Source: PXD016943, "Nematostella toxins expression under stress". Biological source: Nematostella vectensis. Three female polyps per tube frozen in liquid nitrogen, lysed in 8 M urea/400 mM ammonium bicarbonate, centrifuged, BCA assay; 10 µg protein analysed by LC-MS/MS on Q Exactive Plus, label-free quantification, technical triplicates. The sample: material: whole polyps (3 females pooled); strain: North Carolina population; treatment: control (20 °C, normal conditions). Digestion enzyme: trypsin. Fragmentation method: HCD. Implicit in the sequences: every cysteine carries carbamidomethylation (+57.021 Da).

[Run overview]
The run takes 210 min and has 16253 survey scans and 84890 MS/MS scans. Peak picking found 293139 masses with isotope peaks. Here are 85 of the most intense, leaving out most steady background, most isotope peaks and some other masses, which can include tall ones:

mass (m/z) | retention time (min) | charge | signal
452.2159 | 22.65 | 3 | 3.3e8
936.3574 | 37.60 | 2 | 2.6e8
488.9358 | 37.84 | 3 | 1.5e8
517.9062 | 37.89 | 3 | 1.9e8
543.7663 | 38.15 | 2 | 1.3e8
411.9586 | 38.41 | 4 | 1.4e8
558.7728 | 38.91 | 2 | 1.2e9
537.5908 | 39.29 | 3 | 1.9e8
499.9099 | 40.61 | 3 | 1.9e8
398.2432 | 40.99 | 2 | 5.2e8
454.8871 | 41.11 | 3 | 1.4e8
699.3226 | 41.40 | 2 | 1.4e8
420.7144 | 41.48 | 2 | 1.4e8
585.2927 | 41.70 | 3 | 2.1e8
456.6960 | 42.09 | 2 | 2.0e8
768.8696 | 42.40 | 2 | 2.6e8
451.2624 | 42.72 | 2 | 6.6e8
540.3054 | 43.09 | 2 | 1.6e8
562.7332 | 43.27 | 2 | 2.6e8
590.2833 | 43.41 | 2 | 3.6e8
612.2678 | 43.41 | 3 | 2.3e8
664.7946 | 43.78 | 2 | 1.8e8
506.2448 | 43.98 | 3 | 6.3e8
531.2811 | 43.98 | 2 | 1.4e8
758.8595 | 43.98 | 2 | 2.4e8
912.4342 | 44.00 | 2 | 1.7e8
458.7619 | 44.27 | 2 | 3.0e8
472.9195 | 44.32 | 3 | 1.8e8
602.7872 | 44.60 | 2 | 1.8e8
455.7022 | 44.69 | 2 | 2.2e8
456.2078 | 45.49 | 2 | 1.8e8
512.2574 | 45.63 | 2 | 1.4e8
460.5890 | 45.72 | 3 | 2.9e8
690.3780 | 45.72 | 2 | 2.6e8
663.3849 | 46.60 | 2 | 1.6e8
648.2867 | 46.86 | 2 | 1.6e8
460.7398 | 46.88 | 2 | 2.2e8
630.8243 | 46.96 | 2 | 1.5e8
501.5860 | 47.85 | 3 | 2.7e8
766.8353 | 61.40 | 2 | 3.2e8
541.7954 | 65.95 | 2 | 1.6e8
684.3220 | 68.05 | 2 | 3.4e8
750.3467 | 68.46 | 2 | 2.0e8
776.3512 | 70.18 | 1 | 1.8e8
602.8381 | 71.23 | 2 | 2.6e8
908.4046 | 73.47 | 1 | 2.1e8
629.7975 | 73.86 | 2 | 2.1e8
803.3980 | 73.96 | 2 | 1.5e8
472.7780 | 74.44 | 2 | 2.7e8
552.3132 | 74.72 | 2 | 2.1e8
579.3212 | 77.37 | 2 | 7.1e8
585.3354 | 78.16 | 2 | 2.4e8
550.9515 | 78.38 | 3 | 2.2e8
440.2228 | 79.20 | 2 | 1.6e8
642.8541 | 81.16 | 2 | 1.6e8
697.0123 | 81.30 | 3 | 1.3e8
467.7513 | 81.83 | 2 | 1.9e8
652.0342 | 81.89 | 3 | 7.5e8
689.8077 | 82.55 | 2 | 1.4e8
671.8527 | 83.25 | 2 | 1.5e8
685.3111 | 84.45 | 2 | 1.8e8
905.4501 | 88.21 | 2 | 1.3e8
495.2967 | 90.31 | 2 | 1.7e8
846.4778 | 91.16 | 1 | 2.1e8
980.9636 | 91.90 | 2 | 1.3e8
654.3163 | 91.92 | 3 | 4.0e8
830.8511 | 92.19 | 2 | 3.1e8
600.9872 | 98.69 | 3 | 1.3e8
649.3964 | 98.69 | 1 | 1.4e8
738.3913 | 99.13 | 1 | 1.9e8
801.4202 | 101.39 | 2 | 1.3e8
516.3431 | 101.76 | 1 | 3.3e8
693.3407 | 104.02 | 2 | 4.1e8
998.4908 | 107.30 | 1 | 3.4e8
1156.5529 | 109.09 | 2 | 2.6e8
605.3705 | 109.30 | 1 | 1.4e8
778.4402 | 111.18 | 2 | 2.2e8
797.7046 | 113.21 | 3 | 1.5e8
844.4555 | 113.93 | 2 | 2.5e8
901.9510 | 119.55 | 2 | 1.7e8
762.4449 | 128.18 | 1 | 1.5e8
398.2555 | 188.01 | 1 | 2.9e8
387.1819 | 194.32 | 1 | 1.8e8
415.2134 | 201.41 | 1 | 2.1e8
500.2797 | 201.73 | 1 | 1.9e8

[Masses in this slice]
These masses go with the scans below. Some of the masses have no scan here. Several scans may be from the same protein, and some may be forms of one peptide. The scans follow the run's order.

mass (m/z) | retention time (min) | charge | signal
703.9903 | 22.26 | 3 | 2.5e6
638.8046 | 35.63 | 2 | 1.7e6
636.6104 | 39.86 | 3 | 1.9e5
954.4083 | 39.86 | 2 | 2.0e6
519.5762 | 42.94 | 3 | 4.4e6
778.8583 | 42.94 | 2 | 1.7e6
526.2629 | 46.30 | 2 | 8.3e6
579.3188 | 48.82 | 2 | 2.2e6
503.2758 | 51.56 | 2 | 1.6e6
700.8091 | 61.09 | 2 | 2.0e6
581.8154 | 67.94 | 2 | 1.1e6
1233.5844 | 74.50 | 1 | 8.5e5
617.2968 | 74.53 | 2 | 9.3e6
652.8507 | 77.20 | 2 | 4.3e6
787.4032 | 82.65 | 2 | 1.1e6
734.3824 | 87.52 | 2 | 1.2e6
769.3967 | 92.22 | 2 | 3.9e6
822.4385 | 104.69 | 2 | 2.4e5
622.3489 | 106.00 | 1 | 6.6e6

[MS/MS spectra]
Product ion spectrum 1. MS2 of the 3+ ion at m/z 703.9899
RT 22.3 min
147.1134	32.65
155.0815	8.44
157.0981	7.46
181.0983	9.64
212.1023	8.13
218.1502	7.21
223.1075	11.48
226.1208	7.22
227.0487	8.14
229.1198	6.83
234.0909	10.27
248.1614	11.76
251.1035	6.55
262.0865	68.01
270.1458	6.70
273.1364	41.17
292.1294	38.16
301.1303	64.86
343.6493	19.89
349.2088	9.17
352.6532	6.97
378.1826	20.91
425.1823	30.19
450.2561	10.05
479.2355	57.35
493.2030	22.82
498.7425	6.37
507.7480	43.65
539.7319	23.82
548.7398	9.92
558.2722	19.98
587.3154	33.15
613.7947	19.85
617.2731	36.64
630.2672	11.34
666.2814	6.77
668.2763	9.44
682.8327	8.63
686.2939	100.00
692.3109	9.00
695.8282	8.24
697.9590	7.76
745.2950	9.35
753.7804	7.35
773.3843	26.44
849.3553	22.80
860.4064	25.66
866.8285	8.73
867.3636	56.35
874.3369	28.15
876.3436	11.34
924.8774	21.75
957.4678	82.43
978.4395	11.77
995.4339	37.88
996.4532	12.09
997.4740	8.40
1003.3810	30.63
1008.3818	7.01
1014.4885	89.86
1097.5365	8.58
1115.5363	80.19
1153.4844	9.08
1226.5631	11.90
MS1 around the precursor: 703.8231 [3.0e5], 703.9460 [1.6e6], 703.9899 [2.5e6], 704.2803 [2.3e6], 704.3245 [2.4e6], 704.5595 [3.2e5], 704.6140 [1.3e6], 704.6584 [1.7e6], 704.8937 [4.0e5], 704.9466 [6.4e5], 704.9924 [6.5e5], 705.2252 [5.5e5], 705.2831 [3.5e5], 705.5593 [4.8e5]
Assignments:
147.1134,y1 +K
248.1614,y2 +T
349.2088,y3 +T
450.2561,y4 +T
587.3154,y5 +H
773.3843,y7 +AD
860.4064,y8 +S
957.4678,y9 +P
479.2355,y9++
1014.4885,y10 +G
507.7480,y10++
1115.5363,y11 +T
558.2722,y11++
301.1303,b2 +HY
617.2731,b6
352.6532,b7++ +S
867.3636,b8 +Y
995.4339,b9 +Q
548.7398,b10++ +T
1153.4844,b11 +G
498.7425,y10-H2O++
1097.5365,y11-H2O
1226.5631,y12-NH3
613.7947,y12-NH3++
978.4395,y19-NH3++
686.2939,b7-H2O
343.6493,b7-H2O++
849.3553,b8-H2O
425.1823,b8-H2O++
539.7319,b10-H2O++
273.1364,a2
155.0815,int(GP)
223.1075,int(SY-CO)
251.1035,int(SY)
292.1294,int(YQ)
Matches:
1. HYGSTASYQTGPSADHTTTK, 99%
Source protein: Trypsin-containing gene product A (trypsin A, A0A1T4JH19)

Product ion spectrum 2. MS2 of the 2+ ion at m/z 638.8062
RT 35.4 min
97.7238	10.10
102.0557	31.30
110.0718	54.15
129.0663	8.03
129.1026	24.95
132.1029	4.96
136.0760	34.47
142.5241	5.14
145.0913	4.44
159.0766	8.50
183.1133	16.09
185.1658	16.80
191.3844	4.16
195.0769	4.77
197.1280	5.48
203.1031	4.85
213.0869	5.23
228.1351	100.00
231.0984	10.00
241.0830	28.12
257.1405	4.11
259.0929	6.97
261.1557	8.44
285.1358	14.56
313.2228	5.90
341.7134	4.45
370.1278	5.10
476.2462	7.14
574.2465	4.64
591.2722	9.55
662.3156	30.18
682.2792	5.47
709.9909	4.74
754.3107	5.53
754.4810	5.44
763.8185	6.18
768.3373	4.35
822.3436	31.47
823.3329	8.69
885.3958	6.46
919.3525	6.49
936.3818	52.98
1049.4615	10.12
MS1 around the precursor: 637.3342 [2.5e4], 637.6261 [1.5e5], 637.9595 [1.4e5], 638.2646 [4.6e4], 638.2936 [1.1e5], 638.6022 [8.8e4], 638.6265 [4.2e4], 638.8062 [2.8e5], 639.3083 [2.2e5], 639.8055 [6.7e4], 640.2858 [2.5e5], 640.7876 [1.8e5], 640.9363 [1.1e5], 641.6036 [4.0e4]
Assignments:
261.1557,y3 +GGK
476.2462,y5 +NT
591.2722,y6 +D
662.3156,y7 +A
822.3436,y8 +C
936.3818,y9 +N
1049.4615,y10 +I
129.0663,b2 +GA
228.1351,b3 +V
129.1026,y1-H2O
574.2465,y6-NH3
919.3525,y9-NH3
159.0766,int(TG)
Matches:
1. GAVINCADNTGGK, 99%
Source protein: Large ribosomal subunit protein uL14 (NEMVEDRAFT_v1g94285, A7RUW3)

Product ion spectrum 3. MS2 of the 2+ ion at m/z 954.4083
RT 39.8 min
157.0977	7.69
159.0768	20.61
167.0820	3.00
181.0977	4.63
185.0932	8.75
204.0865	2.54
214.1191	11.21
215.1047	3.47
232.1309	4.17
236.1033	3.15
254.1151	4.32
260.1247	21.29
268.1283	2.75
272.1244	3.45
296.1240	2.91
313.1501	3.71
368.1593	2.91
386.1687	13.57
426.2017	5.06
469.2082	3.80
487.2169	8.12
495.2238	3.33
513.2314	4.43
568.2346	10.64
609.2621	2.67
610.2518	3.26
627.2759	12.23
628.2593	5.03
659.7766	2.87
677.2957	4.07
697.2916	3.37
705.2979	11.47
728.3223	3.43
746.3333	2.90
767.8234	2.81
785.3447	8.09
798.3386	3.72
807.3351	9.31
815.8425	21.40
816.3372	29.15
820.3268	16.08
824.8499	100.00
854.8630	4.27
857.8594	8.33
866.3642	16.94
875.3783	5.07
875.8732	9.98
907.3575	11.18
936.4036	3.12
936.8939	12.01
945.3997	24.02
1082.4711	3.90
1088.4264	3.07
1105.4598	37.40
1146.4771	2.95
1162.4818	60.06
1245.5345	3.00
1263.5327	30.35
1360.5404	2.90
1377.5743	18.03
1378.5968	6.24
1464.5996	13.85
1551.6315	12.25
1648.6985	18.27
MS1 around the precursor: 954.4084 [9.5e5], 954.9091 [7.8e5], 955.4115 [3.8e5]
Assignments:
296.1240,y3 +GGY
568.2346,y6 +TGN
705.2979,y7 +H
820.3268,y8 +D
907.3575,y9 +S
1105.4598,y11 +PT
1162.4818,y12 +G
1263.5327,y13 +T
1377.5743,y14 +N
1464.5996,y15 +S
1551.6315,y16 +S
1648.6985,y17 +P
824.8499,y17++
875.3783,y18++ +T
159.0768,b2 +TG
260.1247,b3 +T
746.3333,b8
1088.4264,y11-NH3
1360.5404,y14-NH3
815.8425,y17-H2O++
816.3372,y17-NH3++
866.3642,y18-H2O++
426.2017,b5-H2O
513.2314,b6-H2O
627.2759,b7-H2O
628.2593,b7-NH3
728.3223,b8-H2O
785.3447,b9-H2O
798.3386,b17-NH3++
854.8630,b19-H2O++
232.1309,a3
945.3997,prec-H2O++
157.0977,int(PS-CO)
167.0820,int(PS-H2O)
185.0932,int(PS)
254.1151,int(PSS-H2O)
272.1244,int(PSS)
386.1687,int(PSSN)
487.2169,int(PSSNT)
875.8732,y18++ 13C
Matches:
1. TGTPSSNTGPTSDHTGNGGY, 99%
Source protein: Trypsin-containing gene product A (trypsin A, A0A1T4JH19)

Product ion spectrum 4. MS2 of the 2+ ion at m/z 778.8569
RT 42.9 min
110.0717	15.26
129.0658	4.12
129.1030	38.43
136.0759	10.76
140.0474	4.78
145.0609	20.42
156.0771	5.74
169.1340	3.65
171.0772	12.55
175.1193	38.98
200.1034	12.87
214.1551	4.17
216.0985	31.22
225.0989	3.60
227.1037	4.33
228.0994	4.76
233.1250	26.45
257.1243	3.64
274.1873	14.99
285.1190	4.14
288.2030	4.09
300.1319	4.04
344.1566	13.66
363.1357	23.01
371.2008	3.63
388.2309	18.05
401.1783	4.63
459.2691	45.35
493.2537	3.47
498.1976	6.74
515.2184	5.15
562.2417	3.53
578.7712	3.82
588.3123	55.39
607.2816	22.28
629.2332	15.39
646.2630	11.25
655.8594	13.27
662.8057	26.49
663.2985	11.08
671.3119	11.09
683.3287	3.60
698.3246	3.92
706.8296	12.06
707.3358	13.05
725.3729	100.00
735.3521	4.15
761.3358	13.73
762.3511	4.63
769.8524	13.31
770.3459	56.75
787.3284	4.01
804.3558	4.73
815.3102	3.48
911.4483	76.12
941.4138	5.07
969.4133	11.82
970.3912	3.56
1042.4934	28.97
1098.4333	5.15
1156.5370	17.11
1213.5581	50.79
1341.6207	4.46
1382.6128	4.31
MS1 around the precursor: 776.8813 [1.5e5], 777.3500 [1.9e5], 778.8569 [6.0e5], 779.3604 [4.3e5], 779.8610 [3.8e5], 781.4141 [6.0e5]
Assignments:
175.1193,y1 +R
274.1873,y2 +V
388.2309,y3 +N
459.2691,y4 +A
588.3123,y5 +E
725.3729,y6 +H
911.4483,y7 +W
1042.4934,y8 +M
1156.5370,y9 +N
578.7712,y9++
1213.5581,y10 +G
607.2816,y10++
1341.6207,y11 +Q
671.3119,y11++
706.8296,y12++ +A
145.0609,b2 +SG
216.0985,b3 +A
344.1566,b4 +Q
401.1783,b5 +G
515.2184,b6 +N
646.2630,b7 +M
1098.4333,b10 +WHE
371.2008,y3-NH3
662.8057,y11-NH3++
698.3246,y12-NH3++
498.1976,b6-NH3
629.2332,b7-NH3
815.3102,b8-NH3
769.8524,prec-H2O++
770.3459,prec-NH3++
129.0658,int(GA)
200.1034,int(AQ)
257.1243,int(GAQ)
300.1319,int(QGN)
110.0717,H immonium
707.3358,y12++ 13C
Matches:
1. SGAQGNMWHEANVR, 99%
Source protein: Trypsin-containing gene product A (trypsin A, A0A1T4JH19)

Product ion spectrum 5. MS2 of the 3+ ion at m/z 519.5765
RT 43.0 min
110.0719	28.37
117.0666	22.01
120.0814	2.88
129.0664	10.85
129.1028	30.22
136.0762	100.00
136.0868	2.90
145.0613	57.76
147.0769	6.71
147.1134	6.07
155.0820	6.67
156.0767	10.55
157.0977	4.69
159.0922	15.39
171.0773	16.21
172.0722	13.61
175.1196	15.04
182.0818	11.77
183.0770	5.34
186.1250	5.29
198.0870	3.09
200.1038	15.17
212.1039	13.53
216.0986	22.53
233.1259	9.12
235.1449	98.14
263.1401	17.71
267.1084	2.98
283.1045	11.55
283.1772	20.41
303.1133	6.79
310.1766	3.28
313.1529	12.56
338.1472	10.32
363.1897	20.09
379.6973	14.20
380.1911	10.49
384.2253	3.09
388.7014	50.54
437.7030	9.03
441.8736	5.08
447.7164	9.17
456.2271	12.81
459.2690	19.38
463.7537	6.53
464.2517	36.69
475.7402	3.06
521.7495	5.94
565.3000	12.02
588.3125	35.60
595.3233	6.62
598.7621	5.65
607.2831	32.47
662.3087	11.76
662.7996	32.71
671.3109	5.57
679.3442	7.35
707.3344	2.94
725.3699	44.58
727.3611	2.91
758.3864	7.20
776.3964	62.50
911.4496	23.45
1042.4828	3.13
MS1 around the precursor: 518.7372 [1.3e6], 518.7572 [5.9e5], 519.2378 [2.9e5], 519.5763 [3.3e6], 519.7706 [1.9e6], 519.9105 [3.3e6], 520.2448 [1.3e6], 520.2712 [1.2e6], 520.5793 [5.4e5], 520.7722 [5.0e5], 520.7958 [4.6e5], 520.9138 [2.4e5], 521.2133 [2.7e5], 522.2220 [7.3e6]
Same neutral mass as scan 4, at another charge and at about the same time. Shared peaks include that scan's y1, y4, y5, y6, y7, y8, y10++ and y11++.
Assignments:
175.1196,y1 +R
459.2690,y4 +ANV
588.3125,y5 +E
725.3699,y6 +H
363.1897,y6++
911.4496,y7 +W
456.2271,y7++
1042.4828,y8 +M
521.7495,y8++
607.2831,y10++ +GN
671.3109,y11++ +Q
145.0613,b2 +SG
216.0986,b3 +A
447.7164,y7-NH3++
662.3087,y11-H2O++
662.7996,y11-NH3++
198.0870,b3-H2O
117.0666,a2
303.1133,int(GNM)
338.1472,int(HEA)
110.0719,H immonium
159.0922,W immonium
Matches:
1. SGAQGNMWHEANVR, 99%
Source protein: Trypsin-containing gene product A (trypsin A, A0A1T4JH19)

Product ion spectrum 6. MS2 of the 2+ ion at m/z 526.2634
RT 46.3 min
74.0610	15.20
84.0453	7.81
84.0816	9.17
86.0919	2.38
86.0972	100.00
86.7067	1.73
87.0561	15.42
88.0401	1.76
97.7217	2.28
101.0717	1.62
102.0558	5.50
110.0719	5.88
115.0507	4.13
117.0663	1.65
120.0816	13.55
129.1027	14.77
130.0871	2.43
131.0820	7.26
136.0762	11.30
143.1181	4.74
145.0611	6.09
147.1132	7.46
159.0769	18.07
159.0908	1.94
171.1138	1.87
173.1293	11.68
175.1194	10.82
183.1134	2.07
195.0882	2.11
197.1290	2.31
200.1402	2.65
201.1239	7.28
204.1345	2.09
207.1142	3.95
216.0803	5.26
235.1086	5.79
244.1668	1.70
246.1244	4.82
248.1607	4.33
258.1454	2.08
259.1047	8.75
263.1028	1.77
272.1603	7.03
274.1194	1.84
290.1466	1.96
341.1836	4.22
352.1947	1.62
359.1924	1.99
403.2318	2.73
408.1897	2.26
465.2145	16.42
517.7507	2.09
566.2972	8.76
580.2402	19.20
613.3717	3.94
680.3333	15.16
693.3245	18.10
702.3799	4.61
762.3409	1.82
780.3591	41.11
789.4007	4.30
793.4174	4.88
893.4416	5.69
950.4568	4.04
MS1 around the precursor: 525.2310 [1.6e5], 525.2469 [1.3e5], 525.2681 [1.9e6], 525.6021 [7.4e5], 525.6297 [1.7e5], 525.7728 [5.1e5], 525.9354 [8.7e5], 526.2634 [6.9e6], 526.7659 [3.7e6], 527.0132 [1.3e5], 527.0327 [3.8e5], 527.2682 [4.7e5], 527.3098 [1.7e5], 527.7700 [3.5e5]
Assignments:
147.1132,y1 +K
248.1607,y2 +T
408.1897,y3 +C
465.2145,y4 +G
580.2402,y5 +D
693.3245,y6 +L
780.3591,y7 +S
893.4416,y8 +L
950.4568,y9 +G
159.0769,b2 +TG
272.1603,b3 +L
359.1924,b4 +S
129.1027,y1-H2O
130.0871,y1-NH3
762.3409,y7-H2O
341.1836,b4-H2O
74.0610,a1
131.0820,a2
244.1668,a3
517.7507,prec-NH3++
143.1181,int(GL-CO)
171.1138,int(GL)
173.1293,int(LS-CO)
183.1134,int(LS-H2O)
201.1239,int(LS)
258.1454,int(GLS)
84.0816,K-NH3 immonium
86.0972,L/I immonium
88.0401,D immonium
Matches:
1. TGLSLDGCTK, 99%
Source protein: Trypsin-containing gene product A (trypsin A, A0A1T4JH19)

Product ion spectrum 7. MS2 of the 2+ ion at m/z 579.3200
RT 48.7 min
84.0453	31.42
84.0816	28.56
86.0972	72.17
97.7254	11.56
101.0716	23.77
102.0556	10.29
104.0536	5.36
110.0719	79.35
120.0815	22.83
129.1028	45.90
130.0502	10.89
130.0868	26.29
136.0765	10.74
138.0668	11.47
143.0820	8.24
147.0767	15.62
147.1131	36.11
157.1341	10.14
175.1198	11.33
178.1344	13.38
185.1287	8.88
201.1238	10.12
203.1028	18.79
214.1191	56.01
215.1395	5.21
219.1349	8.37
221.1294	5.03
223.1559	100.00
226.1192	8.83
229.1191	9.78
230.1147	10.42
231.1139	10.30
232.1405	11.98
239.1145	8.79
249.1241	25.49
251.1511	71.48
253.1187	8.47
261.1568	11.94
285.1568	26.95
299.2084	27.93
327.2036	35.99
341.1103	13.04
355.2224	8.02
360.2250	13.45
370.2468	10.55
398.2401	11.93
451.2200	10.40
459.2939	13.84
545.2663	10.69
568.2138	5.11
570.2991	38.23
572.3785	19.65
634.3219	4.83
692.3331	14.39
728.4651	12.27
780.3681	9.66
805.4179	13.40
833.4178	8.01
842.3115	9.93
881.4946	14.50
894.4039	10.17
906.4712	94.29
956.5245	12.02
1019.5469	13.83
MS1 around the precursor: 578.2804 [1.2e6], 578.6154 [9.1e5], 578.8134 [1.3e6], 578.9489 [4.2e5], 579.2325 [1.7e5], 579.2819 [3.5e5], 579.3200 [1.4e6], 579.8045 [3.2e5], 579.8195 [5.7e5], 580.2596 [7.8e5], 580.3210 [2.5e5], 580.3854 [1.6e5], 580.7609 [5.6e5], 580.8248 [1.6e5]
Assignments:
147.1131,y1 +K
360.2250,y3 +NV
459.2939,y4 +V
572.3785,y5 +I
728.4651,y7 +GV
129.1028,y1-H2O
130.0868,y1-NH3
341.1103,b3-H2O
102.0556,a1
84.0453,E-H2O immonium
84.0816,K-NH3 immonium
86.0972,L/I immonium
Matches:
1. EDNAGVIVNVK, 85%
Source protein: Large ribosomal subunit protein uL14 (NEMVEDRAFT_v1g94285, A7RUW3)

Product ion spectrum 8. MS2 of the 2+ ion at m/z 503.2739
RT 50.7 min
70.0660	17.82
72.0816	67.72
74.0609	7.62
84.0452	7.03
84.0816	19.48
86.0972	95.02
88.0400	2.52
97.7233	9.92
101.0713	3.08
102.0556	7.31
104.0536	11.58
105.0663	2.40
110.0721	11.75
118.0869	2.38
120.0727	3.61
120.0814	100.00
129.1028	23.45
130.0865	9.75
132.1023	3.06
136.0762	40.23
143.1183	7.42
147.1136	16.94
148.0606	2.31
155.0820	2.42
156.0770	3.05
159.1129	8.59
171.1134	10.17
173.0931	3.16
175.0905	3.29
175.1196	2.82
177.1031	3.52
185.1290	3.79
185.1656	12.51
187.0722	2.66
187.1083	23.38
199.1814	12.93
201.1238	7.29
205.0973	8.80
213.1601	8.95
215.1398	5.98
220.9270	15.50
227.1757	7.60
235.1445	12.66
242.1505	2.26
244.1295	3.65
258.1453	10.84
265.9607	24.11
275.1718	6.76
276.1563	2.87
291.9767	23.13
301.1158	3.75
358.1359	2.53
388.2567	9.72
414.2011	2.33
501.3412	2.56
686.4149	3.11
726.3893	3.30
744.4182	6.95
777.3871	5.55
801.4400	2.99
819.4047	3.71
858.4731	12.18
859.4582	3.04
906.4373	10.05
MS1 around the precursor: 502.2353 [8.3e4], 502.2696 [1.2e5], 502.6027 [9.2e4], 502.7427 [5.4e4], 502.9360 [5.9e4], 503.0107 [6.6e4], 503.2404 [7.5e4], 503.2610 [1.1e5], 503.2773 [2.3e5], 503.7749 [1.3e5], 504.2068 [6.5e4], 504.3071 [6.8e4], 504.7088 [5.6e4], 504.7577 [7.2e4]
Assignments:
147.1136,y1 +K
275.1718,y2 +Q
388.2567,y3 +L
501.3412,y4 +I
686.4149,y6 +NA
801.4400,y7 +D
858.4731,y8 +G
205.0973,b2 +FG
129.1028,y1-H2O
130.0865,y1-NH3
258.1453,y2-NH3
177.1031,a2
301.1158,int(DNA)
358.1359,int(GDNA)
414.2011,int(DNAI)
84.0452,Q-NH3 immonium
84.0816,K-NH3 immonium
86.0972,L/I immonium
88.0400,D immonium
101.0713,Q immonium
120.0814,F immonium
Matches:
1. FGDNAILQK, 99%
Source protein: Trypsin-containing gene product A (trypsin A, A0A1T4JH19)

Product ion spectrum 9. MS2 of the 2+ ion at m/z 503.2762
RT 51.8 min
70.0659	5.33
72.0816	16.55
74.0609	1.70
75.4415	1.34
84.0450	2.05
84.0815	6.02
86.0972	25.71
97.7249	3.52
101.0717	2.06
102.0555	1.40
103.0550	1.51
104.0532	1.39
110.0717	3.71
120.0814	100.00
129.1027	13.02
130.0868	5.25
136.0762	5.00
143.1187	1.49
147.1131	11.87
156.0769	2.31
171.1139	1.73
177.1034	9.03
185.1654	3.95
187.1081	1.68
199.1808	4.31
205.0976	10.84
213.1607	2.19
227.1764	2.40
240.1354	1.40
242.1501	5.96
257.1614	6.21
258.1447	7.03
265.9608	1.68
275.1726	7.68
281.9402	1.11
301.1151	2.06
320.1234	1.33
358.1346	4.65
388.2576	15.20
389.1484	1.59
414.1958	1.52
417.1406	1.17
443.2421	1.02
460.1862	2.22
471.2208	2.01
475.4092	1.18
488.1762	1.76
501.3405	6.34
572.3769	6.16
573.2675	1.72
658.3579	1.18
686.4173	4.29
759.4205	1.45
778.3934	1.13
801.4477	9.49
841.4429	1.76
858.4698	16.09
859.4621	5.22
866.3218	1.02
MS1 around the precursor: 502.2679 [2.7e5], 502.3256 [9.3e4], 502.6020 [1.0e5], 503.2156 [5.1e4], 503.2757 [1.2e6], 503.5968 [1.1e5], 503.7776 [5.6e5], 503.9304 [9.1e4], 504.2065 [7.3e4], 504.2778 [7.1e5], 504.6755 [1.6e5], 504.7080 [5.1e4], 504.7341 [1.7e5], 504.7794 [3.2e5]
The same precursor as scan 8. Recurring here: scan 8's b2, y1, y2, y3, y4, y6, y7 and y8.
Assignments:
147.1131,y1 +K
275.1726,y2 +Q
388.2576,y3 +L
501.3405,y4 +I
572.3769,y5 +A
686.4173,y6 +N
801.4477,y7 +D
858.4698,y8 +G
205.0976,b2 +FG
320.1234,b3 +D
129.1027,y1-H2O
130.0868,y1-NH3
257.1614,y2-H2O
258.1447,y2-NH3
841.4429,y8-NH3
417.1406,b4-NH3
488.1762,b5-NH3
177.1034,a2
199.1808,int(IL-CO)
227.1764,int(IL)
242.1501,int(LQ)
301.1151,int(DNA)
358.1346,int(GDNA)
414.1958,int(DNAI)
84.0450,Q-NH3 immonium
84.0815,K-NH3 immonium
86.0972,L/I immonium
101.0717,Q immonium
120.0814,F immonium
Matches:
1. FGDNAILQK, 99%
Source protein: Trypsin-containing gene product A (trypsin A, A0A1T4JH19)

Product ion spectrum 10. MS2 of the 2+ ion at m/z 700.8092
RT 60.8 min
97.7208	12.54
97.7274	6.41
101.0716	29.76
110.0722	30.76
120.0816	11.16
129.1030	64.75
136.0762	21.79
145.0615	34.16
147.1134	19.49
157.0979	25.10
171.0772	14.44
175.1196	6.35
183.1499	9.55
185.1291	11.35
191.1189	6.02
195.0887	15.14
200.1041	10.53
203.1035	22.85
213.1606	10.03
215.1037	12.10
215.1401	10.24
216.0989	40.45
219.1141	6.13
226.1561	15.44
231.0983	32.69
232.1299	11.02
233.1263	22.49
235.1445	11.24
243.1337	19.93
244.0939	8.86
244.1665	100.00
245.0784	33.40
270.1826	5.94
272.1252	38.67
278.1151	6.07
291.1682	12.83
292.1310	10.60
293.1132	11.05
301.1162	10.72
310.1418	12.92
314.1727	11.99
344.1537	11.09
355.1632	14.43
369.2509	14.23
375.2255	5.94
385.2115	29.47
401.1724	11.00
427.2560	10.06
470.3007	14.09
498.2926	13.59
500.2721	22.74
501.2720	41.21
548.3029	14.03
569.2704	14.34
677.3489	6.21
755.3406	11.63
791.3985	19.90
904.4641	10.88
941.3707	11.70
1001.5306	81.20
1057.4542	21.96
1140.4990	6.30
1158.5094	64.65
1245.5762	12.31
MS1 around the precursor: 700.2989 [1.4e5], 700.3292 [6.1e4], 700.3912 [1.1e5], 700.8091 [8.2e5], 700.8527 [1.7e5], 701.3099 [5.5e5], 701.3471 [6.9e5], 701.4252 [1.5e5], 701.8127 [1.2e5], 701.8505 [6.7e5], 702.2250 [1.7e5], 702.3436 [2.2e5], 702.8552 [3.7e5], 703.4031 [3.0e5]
Compared with scan 4, the neutral mass is about 156.10 Da lighter. Recurring here: that scan's b2, b3, b4 and b5. Moved by the same mass: scan 4's y3 to 232.1299 (y2 here), y6 to 569.2704 (y5 here), y7 to 755.3406 (y6 here), y10 to 1057.4542 (y9 here).
Assignments:
232.1299,y2 +NV
569.2704,y5 +HEA
755.3406,y6 +W
1057.4542,y9 +GNM
145.0615,b2 +SG
216.0989,b3 +A
344.1537,b4 +Q
401.1724,b5 +G
215.1037,y2-NH3
101.0716,Q immonium
110.0722,H immonium
Matches:
1. SGAQGNMWHEANV, 99%
Source protein: Trypsin-containing gene product A (trypsin A, A0A1T4JH19)

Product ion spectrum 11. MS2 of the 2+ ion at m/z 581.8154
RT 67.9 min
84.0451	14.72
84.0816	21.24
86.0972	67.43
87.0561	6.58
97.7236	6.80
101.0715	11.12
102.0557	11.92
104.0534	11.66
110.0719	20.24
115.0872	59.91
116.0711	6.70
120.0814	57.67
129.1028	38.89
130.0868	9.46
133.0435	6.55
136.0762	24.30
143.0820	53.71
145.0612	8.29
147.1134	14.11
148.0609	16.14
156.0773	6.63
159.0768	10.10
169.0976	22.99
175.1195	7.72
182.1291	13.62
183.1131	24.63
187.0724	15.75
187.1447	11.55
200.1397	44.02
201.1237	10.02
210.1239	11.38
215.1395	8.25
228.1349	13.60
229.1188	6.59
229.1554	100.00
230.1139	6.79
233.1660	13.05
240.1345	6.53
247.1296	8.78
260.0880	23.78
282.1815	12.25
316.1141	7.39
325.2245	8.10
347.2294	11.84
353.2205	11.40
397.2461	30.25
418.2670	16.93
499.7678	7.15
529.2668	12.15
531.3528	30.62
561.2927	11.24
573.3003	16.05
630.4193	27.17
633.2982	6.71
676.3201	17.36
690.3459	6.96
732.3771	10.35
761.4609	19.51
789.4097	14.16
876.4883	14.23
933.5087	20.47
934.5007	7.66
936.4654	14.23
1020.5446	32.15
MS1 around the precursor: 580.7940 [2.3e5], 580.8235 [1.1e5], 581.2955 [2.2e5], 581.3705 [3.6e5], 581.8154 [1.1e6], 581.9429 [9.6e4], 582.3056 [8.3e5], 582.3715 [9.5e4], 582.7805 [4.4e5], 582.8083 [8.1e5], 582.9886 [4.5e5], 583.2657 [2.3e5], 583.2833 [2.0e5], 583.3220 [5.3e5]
Assignments:
147.1134,y1 +K
347.2294,y3 +TV
418.2670,y4 +A
531.3528,y5 +L
630.4193,y6 +V
761.4609,y7 +M
876.4883,y8 +D
933.5087,y9 +G
1020.5446,y10 +S
143.0820,b2 +AA
230.1139,b3 +S
129.1028,y1-H2O
130.0868,y1-NH3
229.1554,y2-NH3
115.0872,a2
573.3003,prec-NH3++
145.0612,int(SG)
159.0768,int(AS)
183.1131,int(TV-H2O)
201.1237,int(TV)
260.0880,int(SGD)
84.0816,K-NH3 immonium
86.0972,L/I immonium
104.0534,M immonium
Matches:
1. AASGDMVLATVK, 99%
Source protein: Large ribosomal subunit protein uL14 (NEMVEDRAFT_v1g94285, A7RUW3)

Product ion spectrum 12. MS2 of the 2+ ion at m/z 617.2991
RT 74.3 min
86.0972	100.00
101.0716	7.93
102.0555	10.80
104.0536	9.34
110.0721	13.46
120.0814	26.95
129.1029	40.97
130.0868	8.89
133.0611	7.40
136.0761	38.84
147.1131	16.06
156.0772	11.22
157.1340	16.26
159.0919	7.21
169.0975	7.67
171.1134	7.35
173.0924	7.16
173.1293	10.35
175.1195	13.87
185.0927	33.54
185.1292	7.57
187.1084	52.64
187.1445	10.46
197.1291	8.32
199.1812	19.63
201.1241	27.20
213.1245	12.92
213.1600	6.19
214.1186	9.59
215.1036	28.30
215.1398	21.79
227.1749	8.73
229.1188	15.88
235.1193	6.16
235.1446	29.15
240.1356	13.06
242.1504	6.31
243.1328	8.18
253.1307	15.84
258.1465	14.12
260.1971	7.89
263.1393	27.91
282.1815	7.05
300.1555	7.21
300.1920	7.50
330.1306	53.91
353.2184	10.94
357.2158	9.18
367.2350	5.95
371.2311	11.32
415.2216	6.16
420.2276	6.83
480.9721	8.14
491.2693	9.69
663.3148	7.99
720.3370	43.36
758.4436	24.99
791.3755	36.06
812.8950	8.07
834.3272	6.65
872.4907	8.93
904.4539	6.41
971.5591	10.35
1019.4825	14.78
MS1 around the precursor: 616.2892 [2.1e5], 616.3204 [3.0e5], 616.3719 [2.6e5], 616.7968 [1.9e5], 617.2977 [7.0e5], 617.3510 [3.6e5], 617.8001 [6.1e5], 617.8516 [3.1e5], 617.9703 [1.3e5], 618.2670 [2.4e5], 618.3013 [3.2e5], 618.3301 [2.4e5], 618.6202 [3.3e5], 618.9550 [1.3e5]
Assignments:
147.1131,y1 +K
260.1971,y2 +L
420.2276,y3 +C
491.2693,y4 +A
663.3148,y6 +GD
720.3370,y7 +G
791.3755,y8 +A
904.4539,y9 +L
1019.4825,y10 +D
215.1036,b2 +DV
330.1306,b3 +D
129.1029,y1-H2O
130.0868,y1-NH3
187.1084,a2
242.1504,int(LAG)
300.1555,int(DLA)
86.0972,L/I immonium
Matches:
1. DVDLAGGDACLK, 99%
Source protein: Trypsin-containing gene product A (trypsin A, A0A1T4JH19)

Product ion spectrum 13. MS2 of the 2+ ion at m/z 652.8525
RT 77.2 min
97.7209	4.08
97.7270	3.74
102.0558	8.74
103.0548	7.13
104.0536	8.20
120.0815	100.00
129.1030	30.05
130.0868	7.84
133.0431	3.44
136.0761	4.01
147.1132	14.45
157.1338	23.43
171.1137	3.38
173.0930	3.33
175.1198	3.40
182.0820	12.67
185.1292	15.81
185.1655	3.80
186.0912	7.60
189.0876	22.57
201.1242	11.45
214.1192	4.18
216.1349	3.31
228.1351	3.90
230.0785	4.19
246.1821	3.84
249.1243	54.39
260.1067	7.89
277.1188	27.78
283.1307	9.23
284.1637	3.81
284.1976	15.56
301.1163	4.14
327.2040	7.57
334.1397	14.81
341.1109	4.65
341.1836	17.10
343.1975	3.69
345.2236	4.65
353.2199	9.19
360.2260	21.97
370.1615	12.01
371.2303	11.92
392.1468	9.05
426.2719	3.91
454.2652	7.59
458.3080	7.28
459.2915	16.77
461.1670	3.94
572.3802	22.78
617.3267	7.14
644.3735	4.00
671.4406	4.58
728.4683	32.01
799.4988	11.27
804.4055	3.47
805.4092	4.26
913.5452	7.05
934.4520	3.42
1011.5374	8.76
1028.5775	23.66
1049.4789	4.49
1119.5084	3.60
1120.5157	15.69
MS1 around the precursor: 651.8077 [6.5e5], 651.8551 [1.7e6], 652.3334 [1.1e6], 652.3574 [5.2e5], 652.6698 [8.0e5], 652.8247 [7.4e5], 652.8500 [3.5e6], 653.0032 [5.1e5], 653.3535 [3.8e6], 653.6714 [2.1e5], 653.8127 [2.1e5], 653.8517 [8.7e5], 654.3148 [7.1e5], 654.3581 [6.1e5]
Compared with scan 7, this peptide measures about 147.06 Da heavier. Recurring here: that scan's y1, y3, y4, y5 and y7.
Assignments:
147.1132,y1 +K
246.1821,y2 +V
360.2260,y3 +N
459.2915,y4 +V
572.3802,y5 +I
671.4406,y6 +V
728.4683,y7 +G
799.4988,y8 +A
913.5452,y9 +N
1028.5775,y10 +D
277.1188,b2 +FE
392.1468,b3 +D
129.1030,y1-H2O
130.0868,y1-NH3
343.1975,y3-NH3
1011.5374,y10-NH3
249.1243,a2
214.1192,int(VN)
228.1351,int(AGV)
230.0785,int(DN)
301.1163,int(DNA)
327.2040,int(IVN)
426.2719,int(VIVN)
102.0558,E immonium
120.0815,F immonium
Matches:
1. FEDNAGVIVNVK, 99%
Source protein: Large ribosomal subunit protein uL14 (NEMVEDRAFT_v1g94285, A7RUW3)

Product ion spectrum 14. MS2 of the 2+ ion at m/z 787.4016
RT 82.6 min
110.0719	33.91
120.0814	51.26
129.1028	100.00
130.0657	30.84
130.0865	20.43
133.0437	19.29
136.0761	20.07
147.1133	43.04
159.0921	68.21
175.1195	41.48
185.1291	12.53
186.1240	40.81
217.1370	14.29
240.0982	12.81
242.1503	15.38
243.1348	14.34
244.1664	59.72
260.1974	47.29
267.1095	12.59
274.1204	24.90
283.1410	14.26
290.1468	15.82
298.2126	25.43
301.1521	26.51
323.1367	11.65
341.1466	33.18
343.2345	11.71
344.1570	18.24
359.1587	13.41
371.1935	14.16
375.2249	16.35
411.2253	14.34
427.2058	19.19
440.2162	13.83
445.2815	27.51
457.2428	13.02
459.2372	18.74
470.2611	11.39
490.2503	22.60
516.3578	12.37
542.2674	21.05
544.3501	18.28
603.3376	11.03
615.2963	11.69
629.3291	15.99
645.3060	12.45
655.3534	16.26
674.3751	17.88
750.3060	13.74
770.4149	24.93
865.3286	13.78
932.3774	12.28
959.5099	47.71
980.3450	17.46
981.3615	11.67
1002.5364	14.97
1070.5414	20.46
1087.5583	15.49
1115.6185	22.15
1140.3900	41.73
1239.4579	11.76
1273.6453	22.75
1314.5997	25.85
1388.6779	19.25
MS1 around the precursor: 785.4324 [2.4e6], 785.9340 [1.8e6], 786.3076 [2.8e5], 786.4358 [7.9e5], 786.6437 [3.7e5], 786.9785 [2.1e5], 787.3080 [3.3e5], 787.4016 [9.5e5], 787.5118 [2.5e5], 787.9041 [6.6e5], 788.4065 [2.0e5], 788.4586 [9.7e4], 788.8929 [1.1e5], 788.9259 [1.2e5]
Assignments:
147.1133,y1 +K
260.1974,y2 +I
375.2249,y3 +D
490.2503,y4 +D
603.3376,y5 +I
674.3751,y6 +A
959.5099,y9 +GDI
1087.5583,y10 +Q
1273.6453,y11 +W
1388.6779,y12 +D
186.1240,b2 +GK
301.1521,b3 +D
615.2963,b5 +WQ
1314.5997,b12
129.1028,y1-H2O
130.0865,y1-NH3
1070.5414,y10-NH3
283.1410,b3-H2O
298.2126,int(IAI)
159.0921,W immonium
Matches:
1. GKDWQGDIAIDDIK, 99%
Source protein: Trypsin-containing gene product A (trypsin A, A0A1T4JH19)

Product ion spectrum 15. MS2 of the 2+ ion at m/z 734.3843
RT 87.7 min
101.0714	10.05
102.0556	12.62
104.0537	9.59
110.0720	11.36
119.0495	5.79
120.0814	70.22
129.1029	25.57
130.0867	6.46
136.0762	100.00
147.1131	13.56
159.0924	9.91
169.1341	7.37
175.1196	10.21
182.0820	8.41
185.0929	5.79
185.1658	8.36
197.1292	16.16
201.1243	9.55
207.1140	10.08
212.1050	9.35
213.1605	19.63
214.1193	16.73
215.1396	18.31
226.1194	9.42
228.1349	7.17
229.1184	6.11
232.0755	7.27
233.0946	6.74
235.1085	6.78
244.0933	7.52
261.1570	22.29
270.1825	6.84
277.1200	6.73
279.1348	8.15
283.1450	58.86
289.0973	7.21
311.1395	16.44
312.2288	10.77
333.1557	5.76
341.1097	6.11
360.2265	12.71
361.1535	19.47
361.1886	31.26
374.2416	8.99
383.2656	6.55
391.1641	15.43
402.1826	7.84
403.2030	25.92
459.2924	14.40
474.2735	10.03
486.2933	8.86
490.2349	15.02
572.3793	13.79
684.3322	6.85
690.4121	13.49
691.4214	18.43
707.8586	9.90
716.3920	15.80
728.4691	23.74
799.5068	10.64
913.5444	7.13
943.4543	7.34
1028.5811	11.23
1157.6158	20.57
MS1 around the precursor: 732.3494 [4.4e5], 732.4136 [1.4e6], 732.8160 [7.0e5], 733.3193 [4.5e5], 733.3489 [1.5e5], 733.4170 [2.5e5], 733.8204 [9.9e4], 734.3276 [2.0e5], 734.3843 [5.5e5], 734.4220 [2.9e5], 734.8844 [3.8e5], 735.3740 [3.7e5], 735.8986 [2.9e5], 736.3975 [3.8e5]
Compared with scan 13, the neutral mass is about 163.06 Da heavier. Shared peaks include scan 13's y1, y3, y4, y5, y7, y8, y9 and y10.
Assignments:
147.1131,y1 +K
360.2265,y3 +NV
459.2924,y4 +V
572.3793,y5 +I
728.4691,y7 +GV
799.5068,y8 +A
913.5444,y9 +N
1028.5811,y10 +D
1157.6158,y11 +E
311.1395,b2 +YF
129.1029,y1-H2O
130.0867,y1-NH3
283.1450,a2
228.1349,int(AGV)
270.1825,int(GVI)
312.2288,int(VIV)
102.0556,E immonium
120.0814,F immonium
136.0762,Y immonium
Matches:
1. YFEDNAGVIVNVK, 99%
Source protein: Large ribosomal subunit protein uL14 (NEMVEDRAFT_v1g94285, A7RUW3)

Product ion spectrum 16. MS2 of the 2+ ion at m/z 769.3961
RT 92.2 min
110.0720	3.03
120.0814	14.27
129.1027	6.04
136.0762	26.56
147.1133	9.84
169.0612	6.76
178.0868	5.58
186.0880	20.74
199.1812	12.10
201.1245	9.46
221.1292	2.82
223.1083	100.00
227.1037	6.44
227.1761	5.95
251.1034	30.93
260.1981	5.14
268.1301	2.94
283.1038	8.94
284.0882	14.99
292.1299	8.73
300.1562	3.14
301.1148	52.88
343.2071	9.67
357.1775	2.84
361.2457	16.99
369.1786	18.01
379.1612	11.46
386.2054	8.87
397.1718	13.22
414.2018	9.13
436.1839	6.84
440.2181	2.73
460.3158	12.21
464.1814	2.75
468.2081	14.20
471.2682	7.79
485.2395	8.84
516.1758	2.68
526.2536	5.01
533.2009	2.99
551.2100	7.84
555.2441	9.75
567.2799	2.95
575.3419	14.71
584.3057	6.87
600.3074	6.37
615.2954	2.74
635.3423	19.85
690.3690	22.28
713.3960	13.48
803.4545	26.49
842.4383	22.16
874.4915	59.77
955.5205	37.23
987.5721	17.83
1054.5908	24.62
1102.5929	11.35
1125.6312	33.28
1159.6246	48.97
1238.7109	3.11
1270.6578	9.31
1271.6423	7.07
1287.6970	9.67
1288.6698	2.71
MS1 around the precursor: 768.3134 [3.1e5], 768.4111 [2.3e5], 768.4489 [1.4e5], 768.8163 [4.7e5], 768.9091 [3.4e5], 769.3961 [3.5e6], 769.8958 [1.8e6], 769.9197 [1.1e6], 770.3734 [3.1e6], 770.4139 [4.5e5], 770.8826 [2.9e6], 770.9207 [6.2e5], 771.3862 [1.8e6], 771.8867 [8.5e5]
Assignments:
147.1133,y1 +K
260.1981,y2 +I
361.2457,y3 +T
460.3158,y4 +V
575.3419,y5 +D
690.3690,y6 +D
803.4545,y7 +I
874.4915,y8 +A
987.5721,y9 +I
1102.5929,y10 +D
1159.6246,y11 +G
251.1034,b2 +SY
379.1612,b3 +Q
436.1839,b4 +G
551.2100,b5 +D
129.1027,y1-H2O
1270.6578,y12-NH3
635.3423,y12-H2O++
533.2009,b5-H2O
223.1083,a2
186.0880,int(QG)
201.1245,int(VT)
292.1299,int(YQ)
300.1562,int(DIA)
301.1148,int(QGD)
357.1775,int(GDIA)
414.2018,int(QGDI)
464.1814,int(YQGD)
136.0762,Y immonium
Matches:
1. SYQGDIAIDDVTIK, 99%
Source protein: Trypsin-containing gene product A (trypsin A, A0A1T4JH19)

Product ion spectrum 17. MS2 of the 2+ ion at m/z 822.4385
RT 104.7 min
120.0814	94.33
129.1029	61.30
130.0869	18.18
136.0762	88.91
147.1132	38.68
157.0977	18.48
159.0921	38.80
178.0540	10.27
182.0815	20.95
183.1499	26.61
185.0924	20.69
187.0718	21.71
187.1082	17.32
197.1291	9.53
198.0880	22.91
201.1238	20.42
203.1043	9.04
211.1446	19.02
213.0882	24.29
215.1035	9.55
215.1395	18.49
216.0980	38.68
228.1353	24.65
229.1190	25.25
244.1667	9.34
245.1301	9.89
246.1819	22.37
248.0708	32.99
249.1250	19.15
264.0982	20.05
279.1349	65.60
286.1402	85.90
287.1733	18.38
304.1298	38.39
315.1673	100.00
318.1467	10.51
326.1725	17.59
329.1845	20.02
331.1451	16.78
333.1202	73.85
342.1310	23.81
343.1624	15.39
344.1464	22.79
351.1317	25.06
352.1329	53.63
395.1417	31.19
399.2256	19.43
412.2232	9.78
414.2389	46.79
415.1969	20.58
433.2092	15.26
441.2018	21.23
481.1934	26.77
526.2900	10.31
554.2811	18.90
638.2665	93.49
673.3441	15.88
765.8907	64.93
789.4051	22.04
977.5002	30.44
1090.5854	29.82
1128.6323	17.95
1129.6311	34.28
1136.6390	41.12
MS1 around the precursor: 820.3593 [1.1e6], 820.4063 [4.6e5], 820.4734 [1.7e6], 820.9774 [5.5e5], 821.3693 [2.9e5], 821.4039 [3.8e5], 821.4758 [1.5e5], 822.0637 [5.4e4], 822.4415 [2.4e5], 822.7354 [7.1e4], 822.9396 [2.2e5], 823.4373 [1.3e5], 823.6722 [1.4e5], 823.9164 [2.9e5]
Assignments:
147.1132,y1 +K
246.1819,y2 +V
977.5002,y8
1090.5854,y9 +I
765.8907,y13++
211.1446,b2 +IP
326.1725,b3 +D
554.2811,b5 +EV
129.1029,y1-H2O
130.0869,y1-NH3
183.1499,a2
526.2900,a5
Matches:
1. IPDEVIDMVKEEVK, 90%
Source protein: U6 snRNA-associated Sm-like protein LSm4 (LSM4, A7RTS4)

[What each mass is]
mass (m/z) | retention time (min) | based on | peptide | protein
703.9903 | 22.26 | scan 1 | HYGSTASYQTGPSADHTTTK | trypsin A
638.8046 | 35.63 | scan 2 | GAVINCADNTGGK | Large ribosomal subunit protein uL14 (A7RUW3)
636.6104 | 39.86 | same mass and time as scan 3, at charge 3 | TGTPSSNTGPTSDHTGNGGY | trypsin A
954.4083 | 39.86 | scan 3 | TGTPSSNTGPTSDHTGNGGY | trypsin A
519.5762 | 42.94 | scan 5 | SGAQGNMWHEANVR | trypsin A
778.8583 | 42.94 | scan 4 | SGAQGNMWHEANVR | trypsin A
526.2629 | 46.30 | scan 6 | TGLSLDGCTK | trypsin A
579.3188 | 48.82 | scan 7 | EDNAGVIVNVK | Large ribosomal subunit protein uL14 (A7RUW3)
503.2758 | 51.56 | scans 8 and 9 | FGDNAILQK | trypsin A
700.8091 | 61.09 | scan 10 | SGAQGNMWHEANV | trypsin A
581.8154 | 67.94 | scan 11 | AASGDMVLATVK | Large ribosomal subunit protein uL14 (A7RUW3)
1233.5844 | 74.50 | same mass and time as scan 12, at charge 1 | DVDLAGGDACLK | trypsin A
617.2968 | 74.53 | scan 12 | DVDLAGGDACLK | trypsin A
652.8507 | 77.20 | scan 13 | FEDNAGVIVNVK | Large ribosomal subunit protein uL14 (A7RUW3)
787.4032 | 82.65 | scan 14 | GKDWQGDIAIDDIK | trypsin A
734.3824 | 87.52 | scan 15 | YFEDNAGVIVNVK | Large ribosomal subunit protein uL14 (A7RUW3)
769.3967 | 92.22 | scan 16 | SYQGDIAIDDVTIK | trypsin A
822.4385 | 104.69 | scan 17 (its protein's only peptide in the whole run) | IPDEVIDMVKEEVK | LSM4 (rests on one peptide)
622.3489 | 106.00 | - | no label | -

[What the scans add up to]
- Scans 1, 3, 4, 5, 6, 8, 9, 10, 12, 14 and 16: 9 peptides of Trypsin-containing gene product A (trypsin A, A0A1T4JH19). These scans cover residues 24-43, 64-73, 130-143, 188-207, 221-241, 267-280 and 298-311 of its 405 residues.
- Scans 2, 7, 11, 13 and 15: 5 peptides of Large ribosomal subunit protein uL14 (NEMVEDRAFT_v1g94285, A7RUW3). These scans cover residues 19-31, 51-62 and 93-105 of its 136 residues.